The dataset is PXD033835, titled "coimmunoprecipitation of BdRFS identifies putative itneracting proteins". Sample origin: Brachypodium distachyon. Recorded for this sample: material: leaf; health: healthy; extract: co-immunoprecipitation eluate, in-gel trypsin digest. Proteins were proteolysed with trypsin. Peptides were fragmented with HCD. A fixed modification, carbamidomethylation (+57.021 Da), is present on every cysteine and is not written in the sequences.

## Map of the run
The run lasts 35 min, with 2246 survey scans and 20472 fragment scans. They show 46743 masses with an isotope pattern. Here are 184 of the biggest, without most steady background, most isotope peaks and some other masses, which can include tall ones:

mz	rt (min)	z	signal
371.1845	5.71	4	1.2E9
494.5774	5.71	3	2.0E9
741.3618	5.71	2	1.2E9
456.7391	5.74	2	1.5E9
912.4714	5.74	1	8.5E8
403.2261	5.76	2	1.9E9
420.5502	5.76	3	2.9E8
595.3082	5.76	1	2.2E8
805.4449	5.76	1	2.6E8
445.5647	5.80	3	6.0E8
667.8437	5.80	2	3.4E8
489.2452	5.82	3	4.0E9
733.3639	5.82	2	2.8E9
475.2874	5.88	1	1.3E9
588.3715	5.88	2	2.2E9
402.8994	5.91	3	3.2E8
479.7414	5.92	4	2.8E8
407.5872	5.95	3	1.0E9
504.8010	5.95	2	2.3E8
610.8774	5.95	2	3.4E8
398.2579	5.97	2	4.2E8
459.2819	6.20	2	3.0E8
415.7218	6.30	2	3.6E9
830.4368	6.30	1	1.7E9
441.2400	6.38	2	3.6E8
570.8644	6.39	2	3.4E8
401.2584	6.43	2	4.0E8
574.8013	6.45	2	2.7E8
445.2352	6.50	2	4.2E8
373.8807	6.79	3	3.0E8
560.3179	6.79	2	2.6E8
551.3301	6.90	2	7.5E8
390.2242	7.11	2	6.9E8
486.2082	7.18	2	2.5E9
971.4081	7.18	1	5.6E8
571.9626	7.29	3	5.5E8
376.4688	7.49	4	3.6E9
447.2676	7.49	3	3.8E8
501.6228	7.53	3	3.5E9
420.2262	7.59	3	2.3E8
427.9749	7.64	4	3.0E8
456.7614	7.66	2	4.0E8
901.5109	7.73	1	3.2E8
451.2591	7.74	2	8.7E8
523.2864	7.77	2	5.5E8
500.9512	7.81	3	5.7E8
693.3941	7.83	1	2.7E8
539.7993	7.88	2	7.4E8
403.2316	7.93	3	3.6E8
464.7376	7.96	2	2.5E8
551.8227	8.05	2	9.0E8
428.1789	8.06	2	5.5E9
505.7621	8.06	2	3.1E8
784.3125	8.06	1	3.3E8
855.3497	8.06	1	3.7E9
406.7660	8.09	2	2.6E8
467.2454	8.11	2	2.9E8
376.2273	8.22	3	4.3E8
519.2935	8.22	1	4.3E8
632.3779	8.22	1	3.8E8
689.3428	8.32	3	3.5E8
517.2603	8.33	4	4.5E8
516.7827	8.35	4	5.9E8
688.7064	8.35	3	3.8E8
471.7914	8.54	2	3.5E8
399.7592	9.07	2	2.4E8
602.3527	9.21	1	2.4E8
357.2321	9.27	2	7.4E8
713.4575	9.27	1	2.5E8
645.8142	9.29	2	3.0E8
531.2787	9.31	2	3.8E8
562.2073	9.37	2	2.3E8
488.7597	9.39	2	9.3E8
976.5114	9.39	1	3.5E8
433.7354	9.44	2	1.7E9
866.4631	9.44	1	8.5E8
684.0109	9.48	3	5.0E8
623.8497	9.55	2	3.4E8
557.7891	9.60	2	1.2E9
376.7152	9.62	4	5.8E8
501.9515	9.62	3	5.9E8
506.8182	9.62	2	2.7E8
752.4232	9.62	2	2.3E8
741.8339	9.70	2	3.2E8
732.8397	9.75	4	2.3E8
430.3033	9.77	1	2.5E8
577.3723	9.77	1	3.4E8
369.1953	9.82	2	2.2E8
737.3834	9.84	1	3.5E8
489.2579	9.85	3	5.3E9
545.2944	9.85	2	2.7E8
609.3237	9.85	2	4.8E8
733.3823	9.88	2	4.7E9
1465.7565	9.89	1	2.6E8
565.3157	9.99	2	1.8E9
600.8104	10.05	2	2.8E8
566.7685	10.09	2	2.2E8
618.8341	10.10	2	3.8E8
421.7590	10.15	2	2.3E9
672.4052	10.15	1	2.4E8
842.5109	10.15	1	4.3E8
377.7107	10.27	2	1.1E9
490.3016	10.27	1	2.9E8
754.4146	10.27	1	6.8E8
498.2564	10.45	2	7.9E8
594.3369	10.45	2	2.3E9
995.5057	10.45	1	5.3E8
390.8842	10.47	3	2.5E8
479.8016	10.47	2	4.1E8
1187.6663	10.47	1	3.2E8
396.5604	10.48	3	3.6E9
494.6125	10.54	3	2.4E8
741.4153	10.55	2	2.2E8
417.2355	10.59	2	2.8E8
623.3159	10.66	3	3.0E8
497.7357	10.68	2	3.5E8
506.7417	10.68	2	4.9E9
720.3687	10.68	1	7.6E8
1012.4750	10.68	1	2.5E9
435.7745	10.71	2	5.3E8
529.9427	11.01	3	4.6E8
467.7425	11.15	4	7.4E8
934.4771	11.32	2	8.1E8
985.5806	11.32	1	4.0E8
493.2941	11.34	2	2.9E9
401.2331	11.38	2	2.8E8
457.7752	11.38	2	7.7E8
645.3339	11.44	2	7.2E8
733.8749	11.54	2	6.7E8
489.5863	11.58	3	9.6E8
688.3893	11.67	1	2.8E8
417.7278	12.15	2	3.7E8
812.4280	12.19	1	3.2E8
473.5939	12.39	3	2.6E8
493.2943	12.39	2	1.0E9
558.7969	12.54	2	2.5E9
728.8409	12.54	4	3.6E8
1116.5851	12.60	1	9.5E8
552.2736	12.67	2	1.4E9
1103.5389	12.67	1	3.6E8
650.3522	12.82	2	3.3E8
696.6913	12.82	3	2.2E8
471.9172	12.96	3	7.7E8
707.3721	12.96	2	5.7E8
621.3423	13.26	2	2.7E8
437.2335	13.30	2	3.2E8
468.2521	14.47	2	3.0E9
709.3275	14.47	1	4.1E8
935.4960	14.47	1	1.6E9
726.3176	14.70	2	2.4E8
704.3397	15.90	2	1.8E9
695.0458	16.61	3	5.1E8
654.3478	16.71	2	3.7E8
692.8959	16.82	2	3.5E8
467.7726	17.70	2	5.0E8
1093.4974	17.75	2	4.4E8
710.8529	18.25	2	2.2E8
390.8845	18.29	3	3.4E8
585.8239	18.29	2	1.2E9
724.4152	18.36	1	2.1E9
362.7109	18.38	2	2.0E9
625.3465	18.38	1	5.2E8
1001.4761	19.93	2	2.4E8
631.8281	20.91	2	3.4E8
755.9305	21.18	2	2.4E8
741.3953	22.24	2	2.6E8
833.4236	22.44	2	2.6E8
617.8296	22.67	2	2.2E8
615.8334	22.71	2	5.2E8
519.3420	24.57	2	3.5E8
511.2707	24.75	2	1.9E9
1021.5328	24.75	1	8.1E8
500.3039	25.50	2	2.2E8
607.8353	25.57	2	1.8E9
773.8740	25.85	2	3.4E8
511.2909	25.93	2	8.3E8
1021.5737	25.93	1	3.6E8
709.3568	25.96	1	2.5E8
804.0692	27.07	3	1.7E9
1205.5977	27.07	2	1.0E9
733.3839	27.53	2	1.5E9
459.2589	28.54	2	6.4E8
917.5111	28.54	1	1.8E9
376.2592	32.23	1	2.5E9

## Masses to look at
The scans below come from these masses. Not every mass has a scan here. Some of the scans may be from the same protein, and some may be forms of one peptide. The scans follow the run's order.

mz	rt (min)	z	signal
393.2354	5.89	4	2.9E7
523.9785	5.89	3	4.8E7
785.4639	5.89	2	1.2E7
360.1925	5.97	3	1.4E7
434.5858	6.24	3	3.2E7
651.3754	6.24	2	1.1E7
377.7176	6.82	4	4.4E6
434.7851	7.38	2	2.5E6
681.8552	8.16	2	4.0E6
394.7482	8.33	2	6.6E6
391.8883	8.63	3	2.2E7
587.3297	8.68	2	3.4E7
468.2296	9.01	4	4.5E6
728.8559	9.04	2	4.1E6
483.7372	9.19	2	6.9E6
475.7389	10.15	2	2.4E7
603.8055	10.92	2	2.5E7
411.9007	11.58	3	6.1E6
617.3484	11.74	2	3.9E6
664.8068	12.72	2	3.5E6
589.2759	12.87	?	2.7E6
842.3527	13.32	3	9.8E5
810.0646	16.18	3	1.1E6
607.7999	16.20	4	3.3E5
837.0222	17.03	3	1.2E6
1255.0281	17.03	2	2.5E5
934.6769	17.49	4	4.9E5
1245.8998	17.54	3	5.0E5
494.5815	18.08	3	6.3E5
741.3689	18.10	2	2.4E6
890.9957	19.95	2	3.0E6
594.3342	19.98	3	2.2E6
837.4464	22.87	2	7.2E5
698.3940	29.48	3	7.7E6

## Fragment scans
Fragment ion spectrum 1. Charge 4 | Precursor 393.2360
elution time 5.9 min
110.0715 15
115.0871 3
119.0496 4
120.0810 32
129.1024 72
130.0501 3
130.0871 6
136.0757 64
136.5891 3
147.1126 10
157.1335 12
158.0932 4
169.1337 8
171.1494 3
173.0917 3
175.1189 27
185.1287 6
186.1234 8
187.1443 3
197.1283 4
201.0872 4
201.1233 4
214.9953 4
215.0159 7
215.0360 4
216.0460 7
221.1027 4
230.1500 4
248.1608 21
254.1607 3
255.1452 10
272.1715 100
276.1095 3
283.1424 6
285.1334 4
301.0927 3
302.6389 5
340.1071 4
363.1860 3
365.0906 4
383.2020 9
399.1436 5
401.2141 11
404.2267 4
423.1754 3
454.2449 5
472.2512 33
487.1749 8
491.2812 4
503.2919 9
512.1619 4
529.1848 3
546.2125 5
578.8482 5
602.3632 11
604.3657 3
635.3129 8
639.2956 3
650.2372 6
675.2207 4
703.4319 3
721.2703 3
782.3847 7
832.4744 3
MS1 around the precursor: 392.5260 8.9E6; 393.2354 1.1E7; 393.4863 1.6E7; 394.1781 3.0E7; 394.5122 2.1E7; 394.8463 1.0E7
Assignments: {"147.1126": "y1", "248.1608": "y2", "363.1860": "y3", "491.2812": "y4", "604.3657": "y5", "703.4319": "y6", "832.4744": "y7", "578.8482": "y10++", "129.1024": "y1-H2O", "130.0871": "y1-NH3", "230.1500": "y2-H2O", "173.0917": "y3-H2O++", "201.1233": "a2"}
Candidate: IDGKPVKEVIKDTK
Confidence: 0.90
Source protein: malate dehydrogenase (NADP(+)) (LOC100837587, I1I014)

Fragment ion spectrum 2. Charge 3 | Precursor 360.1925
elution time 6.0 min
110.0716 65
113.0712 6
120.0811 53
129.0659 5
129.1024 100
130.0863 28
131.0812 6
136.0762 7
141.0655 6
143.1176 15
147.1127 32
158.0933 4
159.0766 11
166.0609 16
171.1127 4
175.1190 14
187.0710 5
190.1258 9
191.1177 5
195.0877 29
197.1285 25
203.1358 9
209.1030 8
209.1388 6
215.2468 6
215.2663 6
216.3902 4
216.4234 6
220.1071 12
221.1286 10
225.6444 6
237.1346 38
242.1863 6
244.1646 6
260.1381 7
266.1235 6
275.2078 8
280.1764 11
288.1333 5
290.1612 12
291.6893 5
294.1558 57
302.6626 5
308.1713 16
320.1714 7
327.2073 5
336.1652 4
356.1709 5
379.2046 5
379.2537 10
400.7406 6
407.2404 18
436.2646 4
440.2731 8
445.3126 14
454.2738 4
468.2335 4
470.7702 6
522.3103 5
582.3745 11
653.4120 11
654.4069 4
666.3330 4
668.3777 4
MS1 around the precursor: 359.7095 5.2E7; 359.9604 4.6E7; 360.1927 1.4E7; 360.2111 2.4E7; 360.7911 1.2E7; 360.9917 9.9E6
Assignments: {"147.1127": "y1", "440.2731": "y3", "668.3777": "y5", "129.1024": "y1-H2O", "130.0863": "y1-NH3", "522.3103": "y4-NH3", "197.1285": "a2", "110.0716": "H immonium"}
Candidate: (-17.03)-QLDAEVHRK
Confidence: 0.40
Source protein: Large ribosomal subunit protein uL18 C-terminal eukaryotes domain-containing protein (LOC100833119, I1IKC7), if the peptide is right

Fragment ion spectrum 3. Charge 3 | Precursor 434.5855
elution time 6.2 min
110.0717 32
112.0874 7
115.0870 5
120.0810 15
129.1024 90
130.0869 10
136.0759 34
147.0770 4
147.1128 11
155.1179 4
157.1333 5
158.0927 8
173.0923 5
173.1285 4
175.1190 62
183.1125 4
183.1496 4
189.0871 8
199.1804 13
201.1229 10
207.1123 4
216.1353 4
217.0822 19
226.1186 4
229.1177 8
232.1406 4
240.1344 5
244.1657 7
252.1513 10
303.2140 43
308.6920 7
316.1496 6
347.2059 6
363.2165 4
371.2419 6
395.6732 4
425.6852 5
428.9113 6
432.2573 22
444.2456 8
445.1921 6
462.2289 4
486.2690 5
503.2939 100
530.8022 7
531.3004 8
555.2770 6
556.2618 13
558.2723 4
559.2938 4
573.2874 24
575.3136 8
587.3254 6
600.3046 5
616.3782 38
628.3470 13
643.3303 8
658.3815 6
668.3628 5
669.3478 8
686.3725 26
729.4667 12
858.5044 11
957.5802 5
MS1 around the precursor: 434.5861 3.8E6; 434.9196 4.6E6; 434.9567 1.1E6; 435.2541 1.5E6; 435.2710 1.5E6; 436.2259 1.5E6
Assignments: {"175.1190": "y1", "303.2140": "y2", "432.2573": "y3", "503.2939": "y4", "252.1513": "y4++", "616.3782": "y5", "308.6920": "y5++", "729.4667": "y6", "858.5044": "y7", "957.5802": "y8", "587.3254": "y10++", "216.1353": "b2", "173.0923": "b3++", "444.2456": "b4", "573.2874": "b5", "686.3725": "b6", "158.0927": "y1-NH3", "486.2690": "y4-NH3", "555.2770": "b5-H2O", "556.2618": "b5-NH3", "668.3628": "b6-H2O", "669.3478": "b6-NH3", "658.3815": "a6", "428.9113": "parent-NH3+++", "189.0871": "int. SE-CO", "201.1229": "int. EV-CO", "217.0822": "int. SE", "229.1177": "int. EV", "316.1496": "int. SEV", "445.1921": "int. SEVE", "112.0874": "R-NH3 immonium"}
Candidate: KSEVELIAEKR
Confidence: 0.99
Source protein: malate dehydrogenase (NADP(+)) (LOC100837587, I1I014)

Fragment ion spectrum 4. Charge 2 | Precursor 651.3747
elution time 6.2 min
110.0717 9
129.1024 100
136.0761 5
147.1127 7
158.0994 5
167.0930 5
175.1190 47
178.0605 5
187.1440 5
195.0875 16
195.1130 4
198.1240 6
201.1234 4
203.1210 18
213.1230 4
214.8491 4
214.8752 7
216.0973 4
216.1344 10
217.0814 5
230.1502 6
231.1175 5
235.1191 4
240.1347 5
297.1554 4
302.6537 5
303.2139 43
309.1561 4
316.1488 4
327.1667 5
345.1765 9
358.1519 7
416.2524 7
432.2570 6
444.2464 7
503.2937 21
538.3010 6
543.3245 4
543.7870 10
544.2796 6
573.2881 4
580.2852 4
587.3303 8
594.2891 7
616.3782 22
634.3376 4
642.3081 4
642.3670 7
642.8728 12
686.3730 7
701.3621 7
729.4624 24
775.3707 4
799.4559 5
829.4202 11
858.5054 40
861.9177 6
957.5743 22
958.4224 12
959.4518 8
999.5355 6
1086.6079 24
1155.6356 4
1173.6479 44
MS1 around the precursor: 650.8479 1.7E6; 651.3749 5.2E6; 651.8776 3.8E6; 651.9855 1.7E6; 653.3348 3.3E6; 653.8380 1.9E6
Same neutral mass as scan 3, in a different charge state and at about the same time. Shared peaks include scan 3's y2, y3, y4, y5, y6, y7, y8 and y10++.
Assignments: {"175.1190": "y1", "303.2139": "y2", "432.2570": "y3", "503.2937": "y4", "616.3782": "y5", "729.4624": "y6", "858.5054": "y7", "957.5743": "y8", "1086.6079": "y9", "1173.6479": "y10", "587.3303": "y10++", "216.1344": "b2", "345.1765": "b3", "444.2464": "b4", "573.2881": "b5", "686.3730": "b6", "799.4559": "b7", "999.5355": "b9", "1155.6356": "y10-H2O", "198.1240": "b2-H2O", "327.1667": "b3-H2O", "416.2524": "a4", "642.3670": "parent-H2O++", "217.0814": "int. SE", "316.1488": "int. SEV", "642.8728": "parent-H2O++ iso1"}
Candidate: KSEVELIAEKR
Confidence: 0.99
Source protein: malate dehydrogenase (NADP(+)) (LOC100837587, I1I014)

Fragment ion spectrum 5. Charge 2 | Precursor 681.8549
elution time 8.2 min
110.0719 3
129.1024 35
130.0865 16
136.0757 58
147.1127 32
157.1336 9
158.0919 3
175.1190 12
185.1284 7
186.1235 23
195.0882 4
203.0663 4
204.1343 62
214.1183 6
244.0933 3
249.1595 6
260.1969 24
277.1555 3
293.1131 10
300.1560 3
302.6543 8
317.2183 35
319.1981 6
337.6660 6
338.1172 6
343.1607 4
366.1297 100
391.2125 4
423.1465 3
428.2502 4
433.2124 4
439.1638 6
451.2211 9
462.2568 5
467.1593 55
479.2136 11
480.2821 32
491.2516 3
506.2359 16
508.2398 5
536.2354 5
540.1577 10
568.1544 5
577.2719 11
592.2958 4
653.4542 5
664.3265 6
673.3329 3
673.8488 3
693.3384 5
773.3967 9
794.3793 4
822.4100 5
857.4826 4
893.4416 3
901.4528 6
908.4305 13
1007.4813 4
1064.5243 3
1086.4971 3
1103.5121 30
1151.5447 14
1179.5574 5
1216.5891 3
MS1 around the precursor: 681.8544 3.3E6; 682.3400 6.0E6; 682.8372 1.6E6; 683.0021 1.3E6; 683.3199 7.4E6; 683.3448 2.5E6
Assignments: {"147.1127": "y1", "260.1969": "y2", "462.2568": "y4", "857.4826": "y8", "391.2125": "b3", "506.2359": "b4", "577.2719": "b5", "337.6660": "b6++", "773.3967": "b7", "901.4528": "b8", "1103.5121": "b10", "1216.5891": "b11", "129.1024": "y1-H2O", "130.0865": "y1-NH3", "1086.4971": "b10-NH3", "673.3329": "parent-NH3++"}
Candidate: RFSDAPVQSDIK
Confidence: 0.99
Source protein: Uncharacterized protein (LOC100825082, I1GLJ6)

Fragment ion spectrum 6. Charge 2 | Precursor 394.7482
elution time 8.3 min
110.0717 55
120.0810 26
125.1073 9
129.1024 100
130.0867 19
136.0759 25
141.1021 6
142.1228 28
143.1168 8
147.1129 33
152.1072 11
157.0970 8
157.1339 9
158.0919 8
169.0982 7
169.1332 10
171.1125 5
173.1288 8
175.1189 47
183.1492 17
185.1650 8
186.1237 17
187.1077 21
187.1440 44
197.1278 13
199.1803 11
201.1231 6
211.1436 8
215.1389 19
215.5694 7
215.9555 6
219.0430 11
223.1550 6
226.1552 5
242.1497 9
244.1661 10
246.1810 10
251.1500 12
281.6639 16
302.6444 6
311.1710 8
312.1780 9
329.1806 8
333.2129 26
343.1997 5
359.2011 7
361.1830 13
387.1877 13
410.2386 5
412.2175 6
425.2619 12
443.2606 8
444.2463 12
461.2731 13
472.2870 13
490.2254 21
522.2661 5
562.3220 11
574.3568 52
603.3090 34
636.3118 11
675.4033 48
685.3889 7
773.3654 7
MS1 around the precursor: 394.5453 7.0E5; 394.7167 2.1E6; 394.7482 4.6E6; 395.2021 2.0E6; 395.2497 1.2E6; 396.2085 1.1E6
Assignments: {"147.1129": "y1", "246.1810": "y2", "333.2129": "y3", "461.2731": "y4", "574.3568": "y5", "675.4033": "y6", "215.1389": "b2", "129.1024": "y1-H2O", "130.0867": "y1-NH3", "443.2606": "y4-H2O", "444.2463": "y4-NH3", "197.1278": "b2-H2O", "187.1440": "a2", "311.1710": "int. LQS-H2O", "329.1806": "int. LQS", "343.1997": "int. TLQ"}
Candidate: LTLQSVK
Confidence: 0.98
Source protein: Stromal processing peptidase, chloroplastic (LOC100846279, I1GX67)

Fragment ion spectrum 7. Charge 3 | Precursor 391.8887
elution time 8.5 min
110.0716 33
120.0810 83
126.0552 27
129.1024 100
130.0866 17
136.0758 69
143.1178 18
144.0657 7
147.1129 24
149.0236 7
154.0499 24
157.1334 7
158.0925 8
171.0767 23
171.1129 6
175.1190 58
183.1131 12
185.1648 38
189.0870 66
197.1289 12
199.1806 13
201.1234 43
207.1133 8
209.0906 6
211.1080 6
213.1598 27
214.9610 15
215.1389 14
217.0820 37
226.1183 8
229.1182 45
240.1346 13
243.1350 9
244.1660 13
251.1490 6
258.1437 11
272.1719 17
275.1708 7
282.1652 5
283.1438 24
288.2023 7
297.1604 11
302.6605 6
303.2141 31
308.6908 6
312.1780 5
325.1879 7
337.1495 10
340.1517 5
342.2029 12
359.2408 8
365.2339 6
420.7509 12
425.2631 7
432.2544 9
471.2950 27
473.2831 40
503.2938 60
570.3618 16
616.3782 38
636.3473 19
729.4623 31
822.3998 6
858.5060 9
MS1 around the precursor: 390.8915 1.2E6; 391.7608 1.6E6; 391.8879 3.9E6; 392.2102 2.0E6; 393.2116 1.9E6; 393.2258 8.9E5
Against scan 3, this peptide measures about 128.09 Da lighter. The peaks in common include scan 3's y1, y2, y3, y4, y5, y5++, y6 and y7.
Assignments: {"175.1190": "y1", "303.2141": "y2", "432.2544": "y3", "503.2938": "y4", "616.3782": "y5", "308.6908": "y5++", "729.4623": "y6", "365.2339": "y6++", "858.5060": "y7", "217.0820": "b2", "158.0925": "y1-NH3", "420.7509": "y7-H2O++", "189.0870": "a2", "342.2029": "int. VEL"}
Candidate: SEVELIAEKR
Confidence: 0.99
Source protein: malate dehydrogenase (NADP(+)) (LOC100837587, I1I014)

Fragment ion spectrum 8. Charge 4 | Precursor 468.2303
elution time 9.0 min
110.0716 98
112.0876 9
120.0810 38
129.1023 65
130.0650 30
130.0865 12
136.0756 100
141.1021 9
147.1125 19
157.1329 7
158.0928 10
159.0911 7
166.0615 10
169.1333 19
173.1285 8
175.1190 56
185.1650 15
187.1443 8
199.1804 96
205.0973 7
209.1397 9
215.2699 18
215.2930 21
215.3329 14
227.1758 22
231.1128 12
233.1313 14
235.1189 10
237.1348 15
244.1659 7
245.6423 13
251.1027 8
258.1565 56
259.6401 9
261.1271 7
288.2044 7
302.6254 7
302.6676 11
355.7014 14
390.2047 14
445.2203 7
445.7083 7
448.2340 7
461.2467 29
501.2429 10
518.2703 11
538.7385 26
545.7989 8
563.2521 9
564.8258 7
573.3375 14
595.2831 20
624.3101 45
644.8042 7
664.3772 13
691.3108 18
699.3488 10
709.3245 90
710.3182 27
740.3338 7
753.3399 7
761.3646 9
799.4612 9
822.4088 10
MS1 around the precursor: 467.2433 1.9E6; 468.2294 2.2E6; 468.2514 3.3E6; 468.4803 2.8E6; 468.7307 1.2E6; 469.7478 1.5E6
Assignments: {"175.1190": "y1", "461.2467": "y4", "624.3101": "y5", "761.3646": "y6", "445.7083": "y7++", "538.7385": "y9++", "595.2831": "y10++", "261.1271": "b2", "158.0928": "y1-NH3", "518.2703": "b5-CH4SO", "753.3399": "b13-H2O++", "233.1313": "a2", "110.0716": "H immonium", "112.0876": "R-NH3 immonium", "136.0756": "Y immonium"}
Candidate: M(+15.99)LSPHVLGEEHYNTAR
Confidence: 0.99
Source protein: ATP synthase subunit beta (LOC100835839, I1HGP9)

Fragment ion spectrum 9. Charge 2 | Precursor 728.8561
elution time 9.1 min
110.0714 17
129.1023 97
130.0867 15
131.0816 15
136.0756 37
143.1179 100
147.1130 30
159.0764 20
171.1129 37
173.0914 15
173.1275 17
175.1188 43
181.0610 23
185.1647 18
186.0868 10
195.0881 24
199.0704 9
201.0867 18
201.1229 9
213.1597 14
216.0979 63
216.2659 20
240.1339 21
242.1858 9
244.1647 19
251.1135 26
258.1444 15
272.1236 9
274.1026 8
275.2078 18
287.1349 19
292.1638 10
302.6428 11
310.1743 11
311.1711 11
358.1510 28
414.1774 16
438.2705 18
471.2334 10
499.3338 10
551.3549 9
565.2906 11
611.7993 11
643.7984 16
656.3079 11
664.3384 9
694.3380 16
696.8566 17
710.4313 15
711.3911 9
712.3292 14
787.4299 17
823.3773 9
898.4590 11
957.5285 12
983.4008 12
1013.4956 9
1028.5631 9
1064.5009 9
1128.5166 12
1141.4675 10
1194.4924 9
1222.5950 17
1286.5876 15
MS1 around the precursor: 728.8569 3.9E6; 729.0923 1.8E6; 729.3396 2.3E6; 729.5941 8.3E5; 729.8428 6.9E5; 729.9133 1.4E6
Assignments: {"147.1130": "y1", "275.2078": "y2", "438.2705": "y3", "551.3549": "y4", "898.4590": "y7", "1013.4956": "y8", "1128.5166": "y9", "1286.5876": "y11", "643.7984": "y11++", "171.1129": "b2", "258.1444": "b3", "129.1023": "y1-H2O", "130.0867": "y1-NH3", "1222.5950": "y11-CH4SO", "611.7993": "y11-CH4SO++", "240.1339": "b3-H2O", "311.1711": "b4-H2O", "143.1179": "a2", "696.8566": "parent-CH4SO++", "274.1026": "int. SAD", "136.0756": "Y immonium"}
Candidate: GISADDM(+15.99)EALYKK
Confidence: 0.99
Source protein: Large ribosomal subunit protein uL18 C-terminal eukaryotes domain-containing protein (LOC100833119, I1IKC7)

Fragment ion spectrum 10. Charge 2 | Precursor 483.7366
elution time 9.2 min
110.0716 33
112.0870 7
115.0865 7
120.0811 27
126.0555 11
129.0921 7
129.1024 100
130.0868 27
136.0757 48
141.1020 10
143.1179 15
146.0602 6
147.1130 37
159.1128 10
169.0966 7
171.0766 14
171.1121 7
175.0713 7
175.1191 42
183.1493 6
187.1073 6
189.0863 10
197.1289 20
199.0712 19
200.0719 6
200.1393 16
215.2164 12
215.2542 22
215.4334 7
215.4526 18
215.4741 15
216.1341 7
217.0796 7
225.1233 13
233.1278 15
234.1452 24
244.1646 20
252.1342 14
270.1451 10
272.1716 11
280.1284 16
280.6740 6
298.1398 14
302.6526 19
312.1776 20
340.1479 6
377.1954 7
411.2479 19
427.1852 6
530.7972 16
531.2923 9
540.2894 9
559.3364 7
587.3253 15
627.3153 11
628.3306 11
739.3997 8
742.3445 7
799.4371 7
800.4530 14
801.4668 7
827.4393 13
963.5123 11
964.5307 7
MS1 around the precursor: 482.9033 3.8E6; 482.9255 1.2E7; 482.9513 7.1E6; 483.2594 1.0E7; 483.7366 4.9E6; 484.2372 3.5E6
Assignments: {"175.1191": "y1", "312.1776": "y2", "411.2479": "y3", "540.2894": "y4", "627.3153": "y5", "742.3445": "y6", "225.1233": "b2", "340.1479": "b3", "427.1852": "b4", "197.1289": "a2", "110.0716": "H immonium", "112.0870": "R-NH3 immonium"}
Candidate: (-17.03)-QLDSEVHR
Confidence: 0.99
Source protein: a variant or close relative of Large ribosomal subunit protein uL18 C-terminal eukaryotes domain-containing protein (LOC100833119, I1IKC7)

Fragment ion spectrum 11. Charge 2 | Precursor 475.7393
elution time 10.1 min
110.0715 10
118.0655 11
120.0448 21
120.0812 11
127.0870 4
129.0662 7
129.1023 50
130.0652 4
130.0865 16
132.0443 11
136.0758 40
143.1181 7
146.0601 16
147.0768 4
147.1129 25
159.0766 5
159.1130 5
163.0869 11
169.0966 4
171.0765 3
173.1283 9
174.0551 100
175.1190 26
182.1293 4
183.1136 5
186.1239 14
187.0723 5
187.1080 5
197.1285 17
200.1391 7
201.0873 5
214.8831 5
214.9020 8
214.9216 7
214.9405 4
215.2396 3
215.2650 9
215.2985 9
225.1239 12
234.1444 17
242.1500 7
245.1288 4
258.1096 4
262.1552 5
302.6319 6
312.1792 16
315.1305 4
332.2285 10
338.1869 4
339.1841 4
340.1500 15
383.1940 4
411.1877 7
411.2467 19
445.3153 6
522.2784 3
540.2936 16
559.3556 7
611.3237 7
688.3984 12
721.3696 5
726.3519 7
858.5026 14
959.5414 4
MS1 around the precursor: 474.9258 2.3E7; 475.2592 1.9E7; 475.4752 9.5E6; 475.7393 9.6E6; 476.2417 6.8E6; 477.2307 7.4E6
Assignments: {"175.1190": "y1", "312.1792": "y2", "411.2467": "y3", "540.2936": "y4", "611.3237": "y5", "726.3519": "y6", "225.1239": "b2", "340.1500": "b3", "411.1877": "b4", "522.2784": "y4-H2O", "197.1285": "a2", "383.1940": "a4", "110.0715": "H immonium"}
Candidate: (-17.03)-QLDAEVHR
Confidence: 0.99
Source protein: Large ribosomal subunit protein uL18 C-terminal eukaryotes domain-containing protein (LOC100833119, I1IKC7)

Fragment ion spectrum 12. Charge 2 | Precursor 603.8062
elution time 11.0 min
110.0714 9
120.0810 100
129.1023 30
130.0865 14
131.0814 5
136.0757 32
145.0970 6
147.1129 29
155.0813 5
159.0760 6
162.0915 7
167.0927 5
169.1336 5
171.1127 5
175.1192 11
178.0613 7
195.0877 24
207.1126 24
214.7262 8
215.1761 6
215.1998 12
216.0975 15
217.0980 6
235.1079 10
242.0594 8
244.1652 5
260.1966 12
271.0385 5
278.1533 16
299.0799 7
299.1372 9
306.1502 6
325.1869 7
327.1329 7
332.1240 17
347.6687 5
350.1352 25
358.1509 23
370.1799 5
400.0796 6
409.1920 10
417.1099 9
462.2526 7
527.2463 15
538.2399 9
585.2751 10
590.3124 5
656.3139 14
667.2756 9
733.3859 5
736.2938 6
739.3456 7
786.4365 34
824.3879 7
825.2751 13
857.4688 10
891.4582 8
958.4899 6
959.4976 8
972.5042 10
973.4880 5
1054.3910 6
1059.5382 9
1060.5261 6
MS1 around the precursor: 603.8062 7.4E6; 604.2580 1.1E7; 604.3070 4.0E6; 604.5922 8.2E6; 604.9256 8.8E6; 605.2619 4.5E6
Compared with scan 5, the neutral mass is about 156.10 Da lighter. The peaks in common include that scan's y1, y2, y4 and y8. Moved by the same mass: scan 5's b3 to 235.1079 (b2 here), b4 to 350.1352 (b3 here).
Assignments: {"147.1129": "y1", "260.1966": "y2", "462.2526": "y4", "590.3124": "y5", "786.4365": "y7", "857.4688": "y8", "972.5042": "y9", "1059.5382": "y10", "235.1079": "b2", "350.1352": "b3", "129.1023": "y1-H2O", "130.0865": "y1-NH3", "217.0980": "b2-H2O", "332.1240": "b3-H2O", "207.1126": "a2", "216.0975": "int. QS", "325.1869": "int. PVQ", "527.2463": "int. PVQSD", "120.0810": "F immonium"}
Candidate: FSDAPVQSDIK
Confidence: 0.99
Source protein: Uncharacterized protein (LOC100825082, I1GLJ6)

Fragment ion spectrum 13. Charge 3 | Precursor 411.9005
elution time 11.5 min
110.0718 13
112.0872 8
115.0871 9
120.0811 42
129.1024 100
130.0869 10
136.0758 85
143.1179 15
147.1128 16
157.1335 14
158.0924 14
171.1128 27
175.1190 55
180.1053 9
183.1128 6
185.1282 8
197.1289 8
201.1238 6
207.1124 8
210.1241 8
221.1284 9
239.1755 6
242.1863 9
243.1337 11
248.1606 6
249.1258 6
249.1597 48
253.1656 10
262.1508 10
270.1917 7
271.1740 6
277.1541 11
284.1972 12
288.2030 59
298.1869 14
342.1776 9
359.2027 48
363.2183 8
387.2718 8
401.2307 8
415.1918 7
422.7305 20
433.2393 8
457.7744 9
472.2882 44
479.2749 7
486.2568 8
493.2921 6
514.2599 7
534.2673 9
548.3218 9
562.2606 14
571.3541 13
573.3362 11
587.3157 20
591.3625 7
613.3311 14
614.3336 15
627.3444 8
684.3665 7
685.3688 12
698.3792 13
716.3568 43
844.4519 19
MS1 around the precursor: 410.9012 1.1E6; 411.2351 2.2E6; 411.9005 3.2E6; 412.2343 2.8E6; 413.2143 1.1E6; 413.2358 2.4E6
Assignments: {"175.1190": "y1", "262.1508": "y2", "359.2027": "y3", "180.1053": "y3++", "472.2882": "y4", "587.3157": "y5", "716.3568": "y6", "844.4519": "y7", "422.7305": "y7++", "479.2749": "y8++", "277.1541": "b2", "158.0924": "y1-NH3", "342.1776": "y3-NH3", "249.1597": "a2", "242.1863": "int. LK", "486.2568": "int. LKED", "112.0872": "R-NH3 immonium", "136.0758": "Y immonium"}
Candidate: IYLKEDLPSR
Confidence: 0.99
Source protein: Uncharacterized protein (BRADI_2g05970v3, A0A0Q3IBC7)

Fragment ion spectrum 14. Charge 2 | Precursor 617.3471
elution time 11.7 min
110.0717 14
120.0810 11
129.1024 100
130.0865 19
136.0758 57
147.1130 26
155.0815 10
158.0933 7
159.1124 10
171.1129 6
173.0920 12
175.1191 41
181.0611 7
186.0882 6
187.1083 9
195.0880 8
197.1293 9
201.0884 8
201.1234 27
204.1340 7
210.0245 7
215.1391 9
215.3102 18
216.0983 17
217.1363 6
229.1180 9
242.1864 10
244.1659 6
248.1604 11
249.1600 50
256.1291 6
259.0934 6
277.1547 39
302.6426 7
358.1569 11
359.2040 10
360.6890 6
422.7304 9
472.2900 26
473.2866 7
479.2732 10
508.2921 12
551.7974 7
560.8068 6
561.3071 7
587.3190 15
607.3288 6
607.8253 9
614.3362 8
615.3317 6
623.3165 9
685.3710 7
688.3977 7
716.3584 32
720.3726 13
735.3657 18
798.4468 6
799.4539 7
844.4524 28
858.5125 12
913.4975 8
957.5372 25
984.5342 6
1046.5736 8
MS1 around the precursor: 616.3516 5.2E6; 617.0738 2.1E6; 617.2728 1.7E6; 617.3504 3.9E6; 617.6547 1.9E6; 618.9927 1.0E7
Same neutral mass as scan 13, in a different charge state and at about the same time. Recurring here: that scan's y1, y3, y4, y5, y6, y7, y7++ and y8++.
Assignments: {"175.1191": "y1", "359.2040": "y3", "472.2900": "y4", "587.3190": "y5", "716.3584": "y6", "844.4524": "y7", "422.7304": "y7++", "957.5372": "y8", "479.2732": "y8++", "560.8068": "y9++", "277.1547": "b2", "158.0933": "y1-NH3", "551.7974": "y9-H2O++", "249.1600": "a2", "136.0758": "Y immonium", "561.3071": "y9++ iso1"}
Candidate: IYLKEDLPSR
Confidence: 0.98
Source protein: Uncharacterized protein (BRADI_2g05970v3, A0A0Q3IBC7)

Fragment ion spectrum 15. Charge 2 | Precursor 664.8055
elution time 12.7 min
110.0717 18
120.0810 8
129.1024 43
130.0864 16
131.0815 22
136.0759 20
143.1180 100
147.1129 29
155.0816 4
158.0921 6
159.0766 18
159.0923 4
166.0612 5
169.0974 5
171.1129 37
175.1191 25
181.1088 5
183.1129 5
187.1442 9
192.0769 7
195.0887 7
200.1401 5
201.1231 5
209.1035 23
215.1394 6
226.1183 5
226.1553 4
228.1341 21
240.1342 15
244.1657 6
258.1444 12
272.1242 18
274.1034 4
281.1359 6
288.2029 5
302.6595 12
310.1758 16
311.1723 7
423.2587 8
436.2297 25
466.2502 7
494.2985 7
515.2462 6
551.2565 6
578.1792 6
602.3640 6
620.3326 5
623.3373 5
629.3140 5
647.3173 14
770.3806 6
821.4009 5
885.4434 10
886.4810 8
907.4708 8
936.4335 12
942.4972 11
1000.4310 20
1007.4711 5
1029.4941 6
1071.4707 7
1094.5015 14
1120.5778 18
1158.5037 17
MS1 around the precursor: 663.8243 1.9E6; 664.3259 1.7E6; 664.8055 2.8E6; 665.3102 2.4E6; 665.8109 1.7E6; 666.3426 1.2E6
Compared with scan 9, this peptide measures about 128.10 Da lighter. Recurring here: scan 9's b2, b3 and y1. Moved by the same mass: scan 9's y3 to 310.1758 (y2 here), y4 to 423.2587 (y3 here), y9 to 1000.4310 (y8 here), y11 to 1158.5037 (y10 here).
Assignments: {"147.1129": "y1", "310.1758": "y2", "423.2587": "y3", "494.2985": "y4", "623.3373": "y5", "770.3806": "y6", "1000.4310": "y8", "1071.4707": "y9", "1158.5037": "y10", "171.1129": "b2", "258.1444": "b3", "129.1024": "y1-H2O", "130.0864": "y1-NH3", "821.4009": "y7-CH4SO", "936.4335": "y8-CH4SO", "1007.4711": "y9-CH4SO", "1094.5015": "y10-CH4SO", "240.1342": "b3-H2O", "311.1723": "b4-H2O", "143.1180": "a2", "274.1034": "int. SAD", "136.0759": "Y immonium"}
Candidate: GISADDM(+15.99)EALYK
Confidence: 0.99
Source protein: Large ribosomal subunit protein uL18 C-terminal eukaryotes domain-containing protein (LOC100833119, I1IKC7)

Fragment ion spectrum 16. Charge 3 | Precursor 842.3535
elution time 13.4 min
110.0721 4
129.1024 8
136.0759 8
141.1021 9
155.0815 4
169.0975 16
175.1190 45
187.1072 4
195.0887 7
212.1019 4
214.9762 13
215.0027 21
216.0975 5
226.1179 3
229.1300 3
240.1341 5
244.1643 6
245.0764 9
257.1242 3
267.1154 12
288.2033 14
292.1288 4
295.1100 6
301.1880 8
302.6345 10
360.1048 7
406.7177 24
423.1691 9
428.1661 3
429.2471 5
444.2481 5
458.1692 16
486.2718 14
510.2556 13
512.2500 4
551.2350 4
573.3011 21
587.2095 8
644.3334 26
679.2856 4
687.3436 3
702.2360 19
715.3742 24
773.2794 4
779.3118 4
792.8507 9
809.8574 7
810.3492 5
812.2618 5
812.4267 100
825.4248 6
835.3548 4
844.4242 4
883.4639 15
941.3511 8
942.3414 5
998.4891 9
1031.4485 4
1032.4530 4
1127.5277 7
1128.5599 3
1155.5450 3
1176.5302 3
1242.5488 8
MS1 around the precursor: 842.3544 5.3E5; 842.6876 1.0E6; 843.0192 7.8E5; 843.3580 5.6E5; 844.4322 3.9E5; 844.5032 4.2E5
Assignments: {"244.1643": "y2", "301.1880": "y3", "429.2471": "y5", "486.2718": "y6", "573.3011": "y7", "644.3334": "y8", "715.3742": "y9", "812.4267": "y10", "406.7177": "y10++", "883.4639": "y11", "998.4891": "y12", "1127.5277": "y13", "1242.5488": "y14", "792.8507": "y18++", "295.1100": "b2", "423.1691": "b3", "551.2350": "b5", "679.2856": "b7", "941.3511": "b9", "129.1024": "y1-H2O", "267.1154": "a2", "141.1021": "int. AP-CO", "155.0815": "int. PG", "169.0975": "int. AP", "212.1019": "int. PGG", "216.0975": "int. ASG", "226.1179": "int. AGP", "240.1341": "int. APA", "245.0764": "int. DE", "257.1242": "int. QGA", "292.1288": "int. YQ", "360.1048": "int. DED", "458.1692": "int. PGGMD", "587.2095": "int. PGGMDE", "136.0759": "Y immonium"}
Candidate: MYQGAGADM(+15.99)PGGMDEDAPAASGGAGPK
Confidence: 0.99
Source protein: Uncharacterized protein (LOC100825082, I1GLJ6)

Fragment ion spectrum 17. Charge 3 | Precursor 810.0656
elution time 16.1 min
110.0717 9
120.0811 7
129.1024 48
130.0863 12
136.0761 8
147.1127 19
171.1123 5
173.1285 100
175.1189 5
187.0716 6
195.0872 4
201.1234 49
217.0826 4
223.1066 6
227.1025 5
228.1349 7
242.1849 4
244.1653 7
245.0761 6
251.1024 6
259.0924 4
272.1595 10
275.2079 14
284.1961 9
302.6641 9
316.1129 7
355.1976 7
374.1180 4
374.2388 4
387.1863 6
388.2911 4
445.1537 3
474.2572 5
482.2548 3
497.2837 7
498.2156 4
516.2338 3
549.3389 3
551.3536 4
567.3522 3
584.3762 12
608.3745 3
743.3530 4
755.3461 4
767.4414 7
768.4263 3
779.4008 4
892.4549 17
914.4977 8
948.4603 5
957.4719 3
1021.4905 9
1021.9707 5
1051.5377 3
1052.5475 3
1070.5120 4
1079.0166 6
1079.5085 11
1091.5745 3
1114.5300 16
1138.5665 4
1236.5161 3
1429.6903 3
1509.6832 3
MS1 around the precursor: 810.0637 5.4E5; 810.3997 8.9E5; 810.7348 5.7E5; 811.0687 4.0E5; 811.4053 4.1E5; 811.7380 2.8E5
Assignments: {"147.1127": "y1", "275.2079": "y2", "388.2911": "y3", "551.3536": "y4", "914.4977": "y7", "1429.6903": "y11", "779.4008": "y12++", "892.4549": "y14++", "1021.4905": "y16++", "1079.0166": "y17++", "1114.5300": "y18++", "743.3530": "y18+++", "201.1234": "b2", "272.1595": "b3", "387.1863": "b4", "516.2338": "b5", "129.1024": "y1-H2O", "130.0863": "y1-NH3", "948.4603": "y15-NH3++", "1070.5120": "y17-NH3++", "498.2156": "b5-H2O", "173.1285": "a2", "244.1653": "a3", "187.0716": "int. AD", "217.0826": "int. SE", "227.1025": "int. EP", "242.1849": "int. IK", "245.0761": "int. DE", "259.0924": "int. EE", "316.1129": "int. ADE", "355.1976": "int. PEK", "374.1180": "int. DEE", "445.1537": "int. ADEE", "110.0717": "H immonium", "120.0811": "F immonium", "136.0761": "Y immonium"}
Candidate: SLADEEPEKYQSHFSEYIKK
Confidence: 0.99
Source protein: a variant or close relative of Large ribosomal subunit protein uL18 C-terminal eukaryotes domain-containing protein (LOC100833119, I1IKC7)

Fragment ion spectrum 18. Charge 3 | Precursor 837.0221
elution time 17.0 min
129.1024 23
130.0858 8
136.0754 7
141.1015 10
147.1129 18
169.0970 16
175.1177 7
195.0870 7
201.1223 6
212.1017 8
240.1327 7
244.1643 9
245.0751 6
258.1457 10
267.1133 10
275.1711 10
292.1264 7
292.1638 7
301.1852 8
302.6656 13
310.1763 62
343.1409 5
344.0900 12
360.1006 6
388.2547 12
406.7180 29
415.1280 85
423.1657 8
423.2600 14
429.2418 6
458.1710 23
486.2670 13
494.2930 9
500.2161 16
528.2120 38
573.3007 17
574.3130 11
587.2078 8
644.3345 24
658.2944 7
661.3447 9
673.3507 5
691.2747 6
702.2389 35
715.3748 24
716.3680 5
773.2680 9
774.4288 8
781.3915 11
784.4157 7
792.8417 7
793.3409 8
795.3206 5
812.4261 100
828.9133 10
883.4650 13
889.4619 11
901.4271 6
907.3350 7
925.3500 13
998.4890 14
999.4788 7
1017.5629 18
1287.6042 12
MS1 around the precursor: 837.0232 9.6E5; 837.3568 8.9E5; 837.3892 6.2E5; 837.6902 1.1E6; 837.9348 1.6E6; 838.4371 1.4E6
Compared with scan 16, this peptide measures about 15.99 Da lighter. The peaks in common include scan 16's y7, y8, y9, y10, y10++, y11, y12 and y18++. Moved by the same mass: scan 16's b9 to 925.3500.
Assignments: {"147.1129": "y1", "244.1643": "y2", "301.1852": "y3", "429.2418": "y5", "486.2670": "y6", "573.3007": "y7", "644.3345": "y8", "715.3748": "y9", "812.4261": "y10", "406.7180": "y10++", "883.4650": "y11", "998.4890": "y12", "792.8417": "y18++", "793.3409": "y26+++", "423.1657": "b3", "925.3500": "b9", "129.1024": "y1-H2O", "130.0858": "y1-NH3", "907.3350": "b9-H2O", "267.1133": "a2", "212.1017": "int. PGG", "240.1327": "int. APA", "343.1409": "int. MPGG", "360.1006": "int. DED", "458.1710": "int. PGGMD", "136.0754": "Y immonium"}
Candidate: MYQGAGADMPGGMDEDAPAASGGAGPK
Confidence: 0.99
Source protein: Uncharacterized protein (LOC100825082, I1GLJ6)

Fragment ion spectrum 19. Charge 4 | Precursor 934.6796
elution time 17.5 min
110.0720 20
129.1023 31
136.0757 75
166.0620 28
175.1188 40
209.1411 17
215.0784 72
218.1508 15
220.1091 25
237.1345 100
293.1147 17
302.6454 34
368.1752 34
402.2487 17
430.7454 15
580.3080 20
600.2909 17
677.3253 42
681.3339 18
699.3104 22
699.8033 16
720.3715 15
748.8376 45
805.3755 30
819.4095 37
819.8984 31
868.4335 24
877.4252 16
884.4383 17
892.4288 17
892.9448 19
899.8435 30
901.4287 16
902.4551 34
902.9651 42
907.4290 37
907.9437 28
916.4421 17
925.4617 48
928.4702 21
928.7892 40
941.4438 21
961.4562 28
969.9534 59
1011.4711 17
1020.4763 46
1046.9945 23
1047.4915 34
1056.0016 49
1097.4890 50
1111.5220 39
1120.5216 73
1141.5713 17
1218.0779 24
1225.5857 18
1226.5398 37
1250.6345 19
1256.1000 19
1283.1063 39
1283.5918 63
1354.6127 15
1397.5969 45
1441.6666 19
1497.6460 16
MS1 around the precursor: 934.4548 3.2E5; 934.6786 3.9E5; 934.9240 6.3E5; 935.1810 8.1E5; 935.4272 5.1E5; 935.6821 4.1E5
Assignments: {"175.1188": "y1", "430.7454": "y6++", "580.3080": "y9++", "819.4095": "y13++", "941.4438": "y15++", "969.9534": "y16++", "1020.4763": "y17++", "1056.0016": "y18++", "1120.5216": "y19++", "677.3253": "b5", "805.3755": "b6", "1097.4890": "b8", "1226.5398": "b9", "1397.5969": "b11", "699.3104": "b11++", "748.8376": "b12++", "1141.5713": "y9-H2O", "961.4562": "y16-NH3++", "1011.4711": "y17-H2O++", "1046.9945": "y18-H2O++", "1047.4915": "y18-NH3++", "1111.5220": "y19-H2O++", "1218.0779": "y21-H2O++", "293.1147": "int. EY", "136.0757": "Y immonium"}
Candidate: YRELDQEYEGNVEATGEDYSVEPSDERRPFR
Confidence: 0.90
Source protein: Large ribosomal subunit protein uL18 C-terminal eukaryotes domain-containing protein (LOC100833119, I1IKC7)

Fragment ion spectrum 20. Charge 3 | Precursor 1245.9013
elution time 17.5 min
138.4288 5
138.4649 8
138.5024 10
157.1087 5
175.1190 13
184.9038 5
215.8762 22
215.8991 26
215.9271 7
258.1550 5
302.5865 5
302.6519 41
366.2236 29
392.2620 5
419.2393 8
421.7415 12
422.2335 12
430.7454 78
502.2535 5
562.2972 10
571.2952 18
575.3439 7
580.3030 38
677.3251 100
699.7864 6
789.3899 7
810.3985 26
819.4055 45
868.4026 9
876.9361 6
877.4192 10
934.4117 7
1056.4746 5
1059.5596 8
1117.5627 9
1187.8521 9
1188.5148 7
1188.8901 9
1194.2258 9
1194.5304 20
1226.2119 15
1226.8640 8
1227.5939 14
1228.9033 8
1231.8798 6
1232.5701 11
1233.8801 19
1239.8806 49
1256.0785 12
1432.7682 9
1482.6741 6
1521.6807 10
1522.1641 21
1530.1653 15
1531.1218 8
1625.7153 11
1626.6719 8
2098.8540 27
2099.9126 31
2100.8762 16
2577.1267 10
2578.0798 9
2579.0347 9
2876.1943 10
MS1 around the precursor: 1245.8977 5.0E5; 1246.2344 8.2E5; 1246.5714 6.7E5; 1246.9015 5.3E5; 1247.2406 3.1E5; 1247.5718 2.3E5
Same neutral mass as scan 19, at another charge and at about the same time. Recurring here: scan 19's b5, y1, y6++, y9++ and y13++.
Assignments: {"175.1190": "y1", "419.2393": "y3", "575.3439": "y4", "366.2236": "y5++", "430.7454": "y6++", "580.3030": "y9++", "819.4055": "y13++", "1530.1653": "y26++", "562.2972": "b4", "677.3251": "b5", "934.4117": "b7", "1625.7153": "b13", "2098.8540": "b18", "2577.1267": "b22", "2876.1943": "b25", "157.1087": "y1-H2O", "421.7415": "y6-H2O++", "422.2335": "y6-NH3++", "571.2952": "y9-H2O++", "810.3985": "y13-H2O++", "868.4026": "y14-NH3++", "1521.6807": "y26-NH3++", "1239.8806": "parent-H2O+++"}
Candidate: YRELDQEYEGNVEATGEDYSVEPSDERRPFR
Confidence: 0.90
Source protein: Large ribosomal subunit protein uL18 C-terminal eukaryotes domain-containing protein (LOC100833119, I1IKC7)

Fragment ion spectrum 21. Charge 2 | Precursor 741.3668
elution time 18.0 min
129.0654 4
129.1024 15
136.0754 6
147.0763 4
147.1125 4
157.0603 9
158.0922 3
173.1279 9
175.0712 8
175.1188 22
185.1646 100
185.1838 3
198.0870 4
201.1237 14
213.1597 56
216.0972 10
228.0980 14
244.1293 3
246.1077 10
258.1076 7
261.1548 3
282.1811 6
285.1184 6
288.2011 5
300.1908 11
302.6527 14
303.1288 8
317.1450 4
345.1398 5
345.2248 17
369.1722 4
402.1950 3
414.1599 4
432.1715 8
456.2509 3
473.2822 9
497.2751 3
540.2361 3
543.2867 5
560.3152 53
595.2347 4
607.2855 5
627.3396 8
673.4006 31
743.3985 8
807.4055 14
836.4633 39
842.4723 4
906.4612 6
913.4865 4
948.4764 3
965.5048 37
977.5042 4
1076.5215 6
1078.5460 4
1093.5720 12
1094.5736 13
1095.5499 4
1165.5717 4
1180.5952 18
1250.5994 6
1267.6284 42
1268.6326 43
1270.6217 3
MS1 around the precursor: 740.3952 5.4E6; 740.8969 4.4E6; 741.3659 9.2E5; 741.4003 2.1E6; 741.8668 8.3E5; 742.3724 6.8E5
Assignments: {"175.1188": "y1", "607.2855": "y5", "807.4055": "y7", "906.4612": "y8", "977.5042": "y9", "1078.5460": "y10", "1165.5717": "y11", "175.0712": "b2", "246.1077": "b3", "317.1450": "b4", "158.0922": "y1-NH3", "543.2867": "y5-CH4SO", "743.3985": "y7-CH4SO", "842.4723": "y8-CH4SO", "157.0603": "b2-H2O", "228.0980": "b3-H2O", "147.0763": "a2"}
Candidate: SSAASTAVSIVDAM(+15.99)R
Confidence: 0.90
Source protein: malate dehydrogenase (NADP(+)) (LOC100837587, I1I014)

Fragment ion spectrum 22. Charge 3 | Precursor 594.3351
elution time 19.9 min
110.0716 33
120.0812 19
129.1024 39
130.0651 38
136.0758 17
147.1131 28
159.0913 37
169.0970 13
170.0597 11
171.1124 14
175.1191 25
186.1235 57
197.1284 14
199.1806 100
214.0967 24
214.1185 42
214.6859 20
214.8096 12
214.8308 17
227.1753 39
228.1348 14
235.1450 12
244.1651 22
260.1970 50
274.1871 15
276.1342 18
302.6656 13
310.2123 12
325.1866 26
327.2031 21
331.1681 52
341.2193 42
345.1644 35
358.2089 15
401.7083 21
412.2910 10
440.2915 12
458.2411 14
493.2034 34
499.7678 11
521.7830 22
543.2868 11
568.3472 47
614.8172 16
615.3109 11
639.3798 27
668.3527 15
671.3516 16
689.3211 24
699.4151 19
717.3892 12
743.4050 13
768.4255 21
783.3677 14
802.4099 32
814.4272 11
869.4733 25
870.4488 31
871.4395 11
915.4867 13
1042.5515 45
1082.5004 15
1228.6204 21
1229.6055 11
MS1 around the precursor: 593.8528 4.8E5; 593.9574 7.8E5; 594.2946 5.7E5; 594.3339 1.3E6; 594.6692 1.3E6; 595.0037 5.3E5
Assignments: {"147.1131": "y1", "260.1970": "y2", "717.3892": "y6", "1042.5515": "y9", "521.7830": "y9++", "1228.6204": "y11", "614.8172": "y11++", "671.3516": "y12++", "227.1753": "b2", "341.2193": "b3", "440.2915": "b4", "129.1024": "y1-H2O", "199.1806": "a2", "412.2910": "a4", "327.2031": "int. INV"}
Candidate: IINVIGEPIDERGDIK
Confidence: 0.99
Source protein: ATP synthase subunit beta (LOC100835839, I1HGP9)

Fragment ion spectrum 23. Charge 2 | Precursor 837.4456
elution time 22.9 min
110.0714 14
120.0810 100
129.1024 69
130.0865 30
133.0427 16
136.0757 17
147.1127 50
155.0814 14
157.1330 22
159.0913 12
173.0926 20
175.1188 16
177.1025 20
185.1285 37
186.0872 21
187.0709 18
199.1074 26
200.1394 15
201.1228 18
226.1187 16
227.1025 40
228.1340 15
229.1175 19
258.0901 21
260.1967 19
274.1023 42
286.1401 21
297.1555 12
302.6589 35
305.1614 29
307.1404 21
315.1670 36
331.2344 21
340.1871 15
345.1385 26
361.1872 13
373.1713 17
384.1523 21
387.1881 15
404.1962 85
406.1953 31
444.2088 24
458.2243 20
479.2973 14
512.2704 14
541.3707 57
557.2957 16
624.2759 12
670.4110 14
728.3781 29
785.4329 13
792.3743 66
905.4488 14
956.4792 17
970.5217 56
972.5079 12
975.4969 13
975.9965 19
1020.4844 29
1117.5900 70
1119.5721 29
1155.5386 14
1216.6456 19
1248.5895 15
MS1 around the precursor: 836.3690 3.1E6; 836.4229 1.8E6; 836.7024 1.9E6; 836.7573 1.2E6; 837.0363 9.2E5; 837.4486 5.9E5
Assignments: {"147.1127": "y1", "260.1967": "y2", "331.2344": "y3", "541.3707": "y5", "670.4110": "y6", "785.4329": "y7", "970.5217": "y9", "1117.5900": "y10", "1216.6456": "y11", "185.1285": "b2", "458.2243": "b5", "557.2957": "b6", "129.1024": "y1-H2O", "130.0865": "y1-NH3", "157.1330": "a2", "274.1023": "int. SGE", "286.1401": "int. GEV", "340.1871": "int. Q(+0.98)PI", "345.1385": "int. ASGE", "373.1713": "int. SGEV", "120.0810": "F immonium"}
Candidate: LASGEVFGQDQ(+0.98)PIALK
Confidence: 0.98
Source protein: malate dehydrogenase (NADP(+)) (LOC100837587, I1I014)

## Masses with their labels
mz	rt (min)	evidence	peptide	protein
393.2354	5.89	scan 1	IDGKPVKEVIKDTK	malate dehydrogenase (NADP(+)) (I1I014)
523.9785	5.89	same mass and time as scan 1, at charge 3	IDGKPVKEVIKDTK	malate dehydrogenase (NADP(+)) (I1I014)
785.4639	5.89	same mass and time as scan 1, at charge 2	IDGKPVKEVIKDTK	malate dehydrogenase (NADP(+)) (I1I014)
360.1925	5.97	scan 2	(-17.03)-QLDAEVHRK (only a guess)	Large ribosomal subunit protein uL18 C-terminal eukaryotes domain-containing protein (I1IKC7), if the peptide is right
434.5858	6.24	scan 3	KSEVELIAEKR	malate dehydrogenase (NADP(+)) (I1I014)
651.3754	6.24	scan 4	KSEVELIAEKR	malate dehydrogenase (NADP(+)) (I1I014)
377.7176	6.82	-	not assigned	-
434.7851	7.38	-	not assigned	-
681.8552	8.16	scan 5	RFSDAPVQSDIK	Uncharacterized protein (I1GLJ6)
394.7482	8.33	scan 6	LTLQSVK	Stromal processing peptidase, chloroplastic (I1GX67)
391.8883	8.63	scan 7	SEVELIAEKR	malate dehydrogenase (NADP(+)) (I1I014)
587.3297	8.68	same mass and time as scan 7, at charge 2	SEVELIAEKR	malate dehydrogenase (NADP(+)) (I1I014)
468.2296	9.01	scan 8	M(+15.99)LSPHVLGEEHYNTAR	ATP synthase subunit beta (I1HGP9)
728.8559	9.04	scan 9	GISADDM(+15.99)EALYKK	Large ribosomal subunit protein uL18 C-terminal eukaryotes domain-containing protein (I1IKC7)
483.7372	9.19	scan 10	(-17.03)-QLDSEVHR	a variant or close relative of Large ribosomal subunit protein uL18 C-terminal eukaryotes domain-containing protein (I1IKC7)
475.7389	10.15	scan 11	(-17.03)-QLDAEVHR	Large ribosomal subunit protein uL18 C-terminal eukaryotes domain-containing protein (I1IKC7)
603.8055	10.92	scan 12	FSDAPVQSDIK	Uncharacterized protein (I1GLJ6)
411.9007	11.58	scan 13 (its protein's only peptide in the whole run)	IYLKEDLPSR	Uncharacterized protein (A0A0Q3IBC7) (rests on one peptide)
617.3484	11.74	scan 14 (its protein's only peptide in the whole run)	IYLKEDLPSR	Uncharacterized protein (A0A0Q3IBC7) (rests on one peptide)
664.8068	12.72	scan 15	GISADDM(+15.99)EALYK	Large ribosomal subunit protein uL18 C-terminal eukaryotes domain-containing protein (I1IKC7)
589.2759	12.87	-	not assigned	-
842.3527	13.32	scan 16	MYQGAGADM(+15.99)PGGMDEDAPAASGGAGPK	Uncharacterized protein (I1GLJ6)
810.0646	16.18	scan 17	SLADEEPEKYQSHFSEYIKK	a variant or close relative of Large ribosomal subunit protein uL18 C-terminal eukaryotes domain-containing protein (I1IKC7)
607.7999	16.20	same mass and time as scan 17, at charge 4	SLADEEPEKYQSHFSEYIKK	a variant or close relative of Large ribosomal subunit protein uL18 C-terminal eukaryotes domain-containing protein (I1IKC7)
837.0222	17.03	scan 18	MYQGAGADMPGGMDEDAPAASGGAGPK	Uncharacterized protein (I1GLJ6)
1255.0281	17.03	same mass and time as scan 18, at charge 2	MYQGAGADMPGGMDEDAPAASGGAGPK	Uncharacterized protein (I1GLJ6)
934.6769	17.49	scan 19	YRELDQEYEGNVEATGEDYSVEPSDERRPFR	Large ribosomal subunit protein uL18 C-terminal eukaryotes domain-containing protein (I1IKC7)
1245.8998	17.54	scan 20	YRELDQEYEGNVEATGEDYSVEPSDERRPFR	Large ribosomal subunit protein uL18 C-terminal eukaryotes domain-containing protein (I1IKC7)
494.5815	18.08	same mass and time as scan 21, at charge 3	SSAASTAVSIVDAM(+15.99)R	malate dehydrogenase (NADP(+)) (I1I014)
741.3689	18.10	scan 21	SSAASTAVSIVDAM(+15.99)R	malate dehydrogenase (NADP(+)) (I1I014)
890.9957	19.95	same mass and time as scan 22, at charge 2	IINVIGEPIDERGDIK	ATP synthase subunit beta (I1HGP9)
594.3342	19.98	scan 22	IINVIGEPIDERGDIK	ATP synthase subunit beta (I1HGP9)
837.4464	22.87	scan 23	LASGEVFGQDQ(+0.98)PIALK	malate dehydrogenase (NADP(+)) (I1I014)
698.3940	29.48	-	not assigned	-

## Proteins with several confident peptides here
- Scans 1, 3, 4, 7, 21 and 23: 5 peptides of malate dehydrogenase (NADP(+)) (LOC100837587, I1I014). These scans cover residues 117-132, 293-306, 330-344 and 405-415 of its 440 residues.
- Scans 5, 12, 16 and 18: 3 peptides of Uncharacterized protein (LOC100825082, I1GLJ6). These scans cover residues 81-92 and 617-643 of its 648 residues.
- Scans 8 and 22: 2 peptides of ATP synthase subunit beta (LOC100835839, I1HGP9). These scans cover residues 167-182 and 432-447 of its 553 residues.
- Scans 9, 10, 11, 15, 17, 19 and 20: 6 peptides of Large ribosomal subunit protein uL18 C-terminal eukaryotes domain-containing protein (LOC100833119, I1IKC7) or of its close relatives. Scan 2 may belong here too.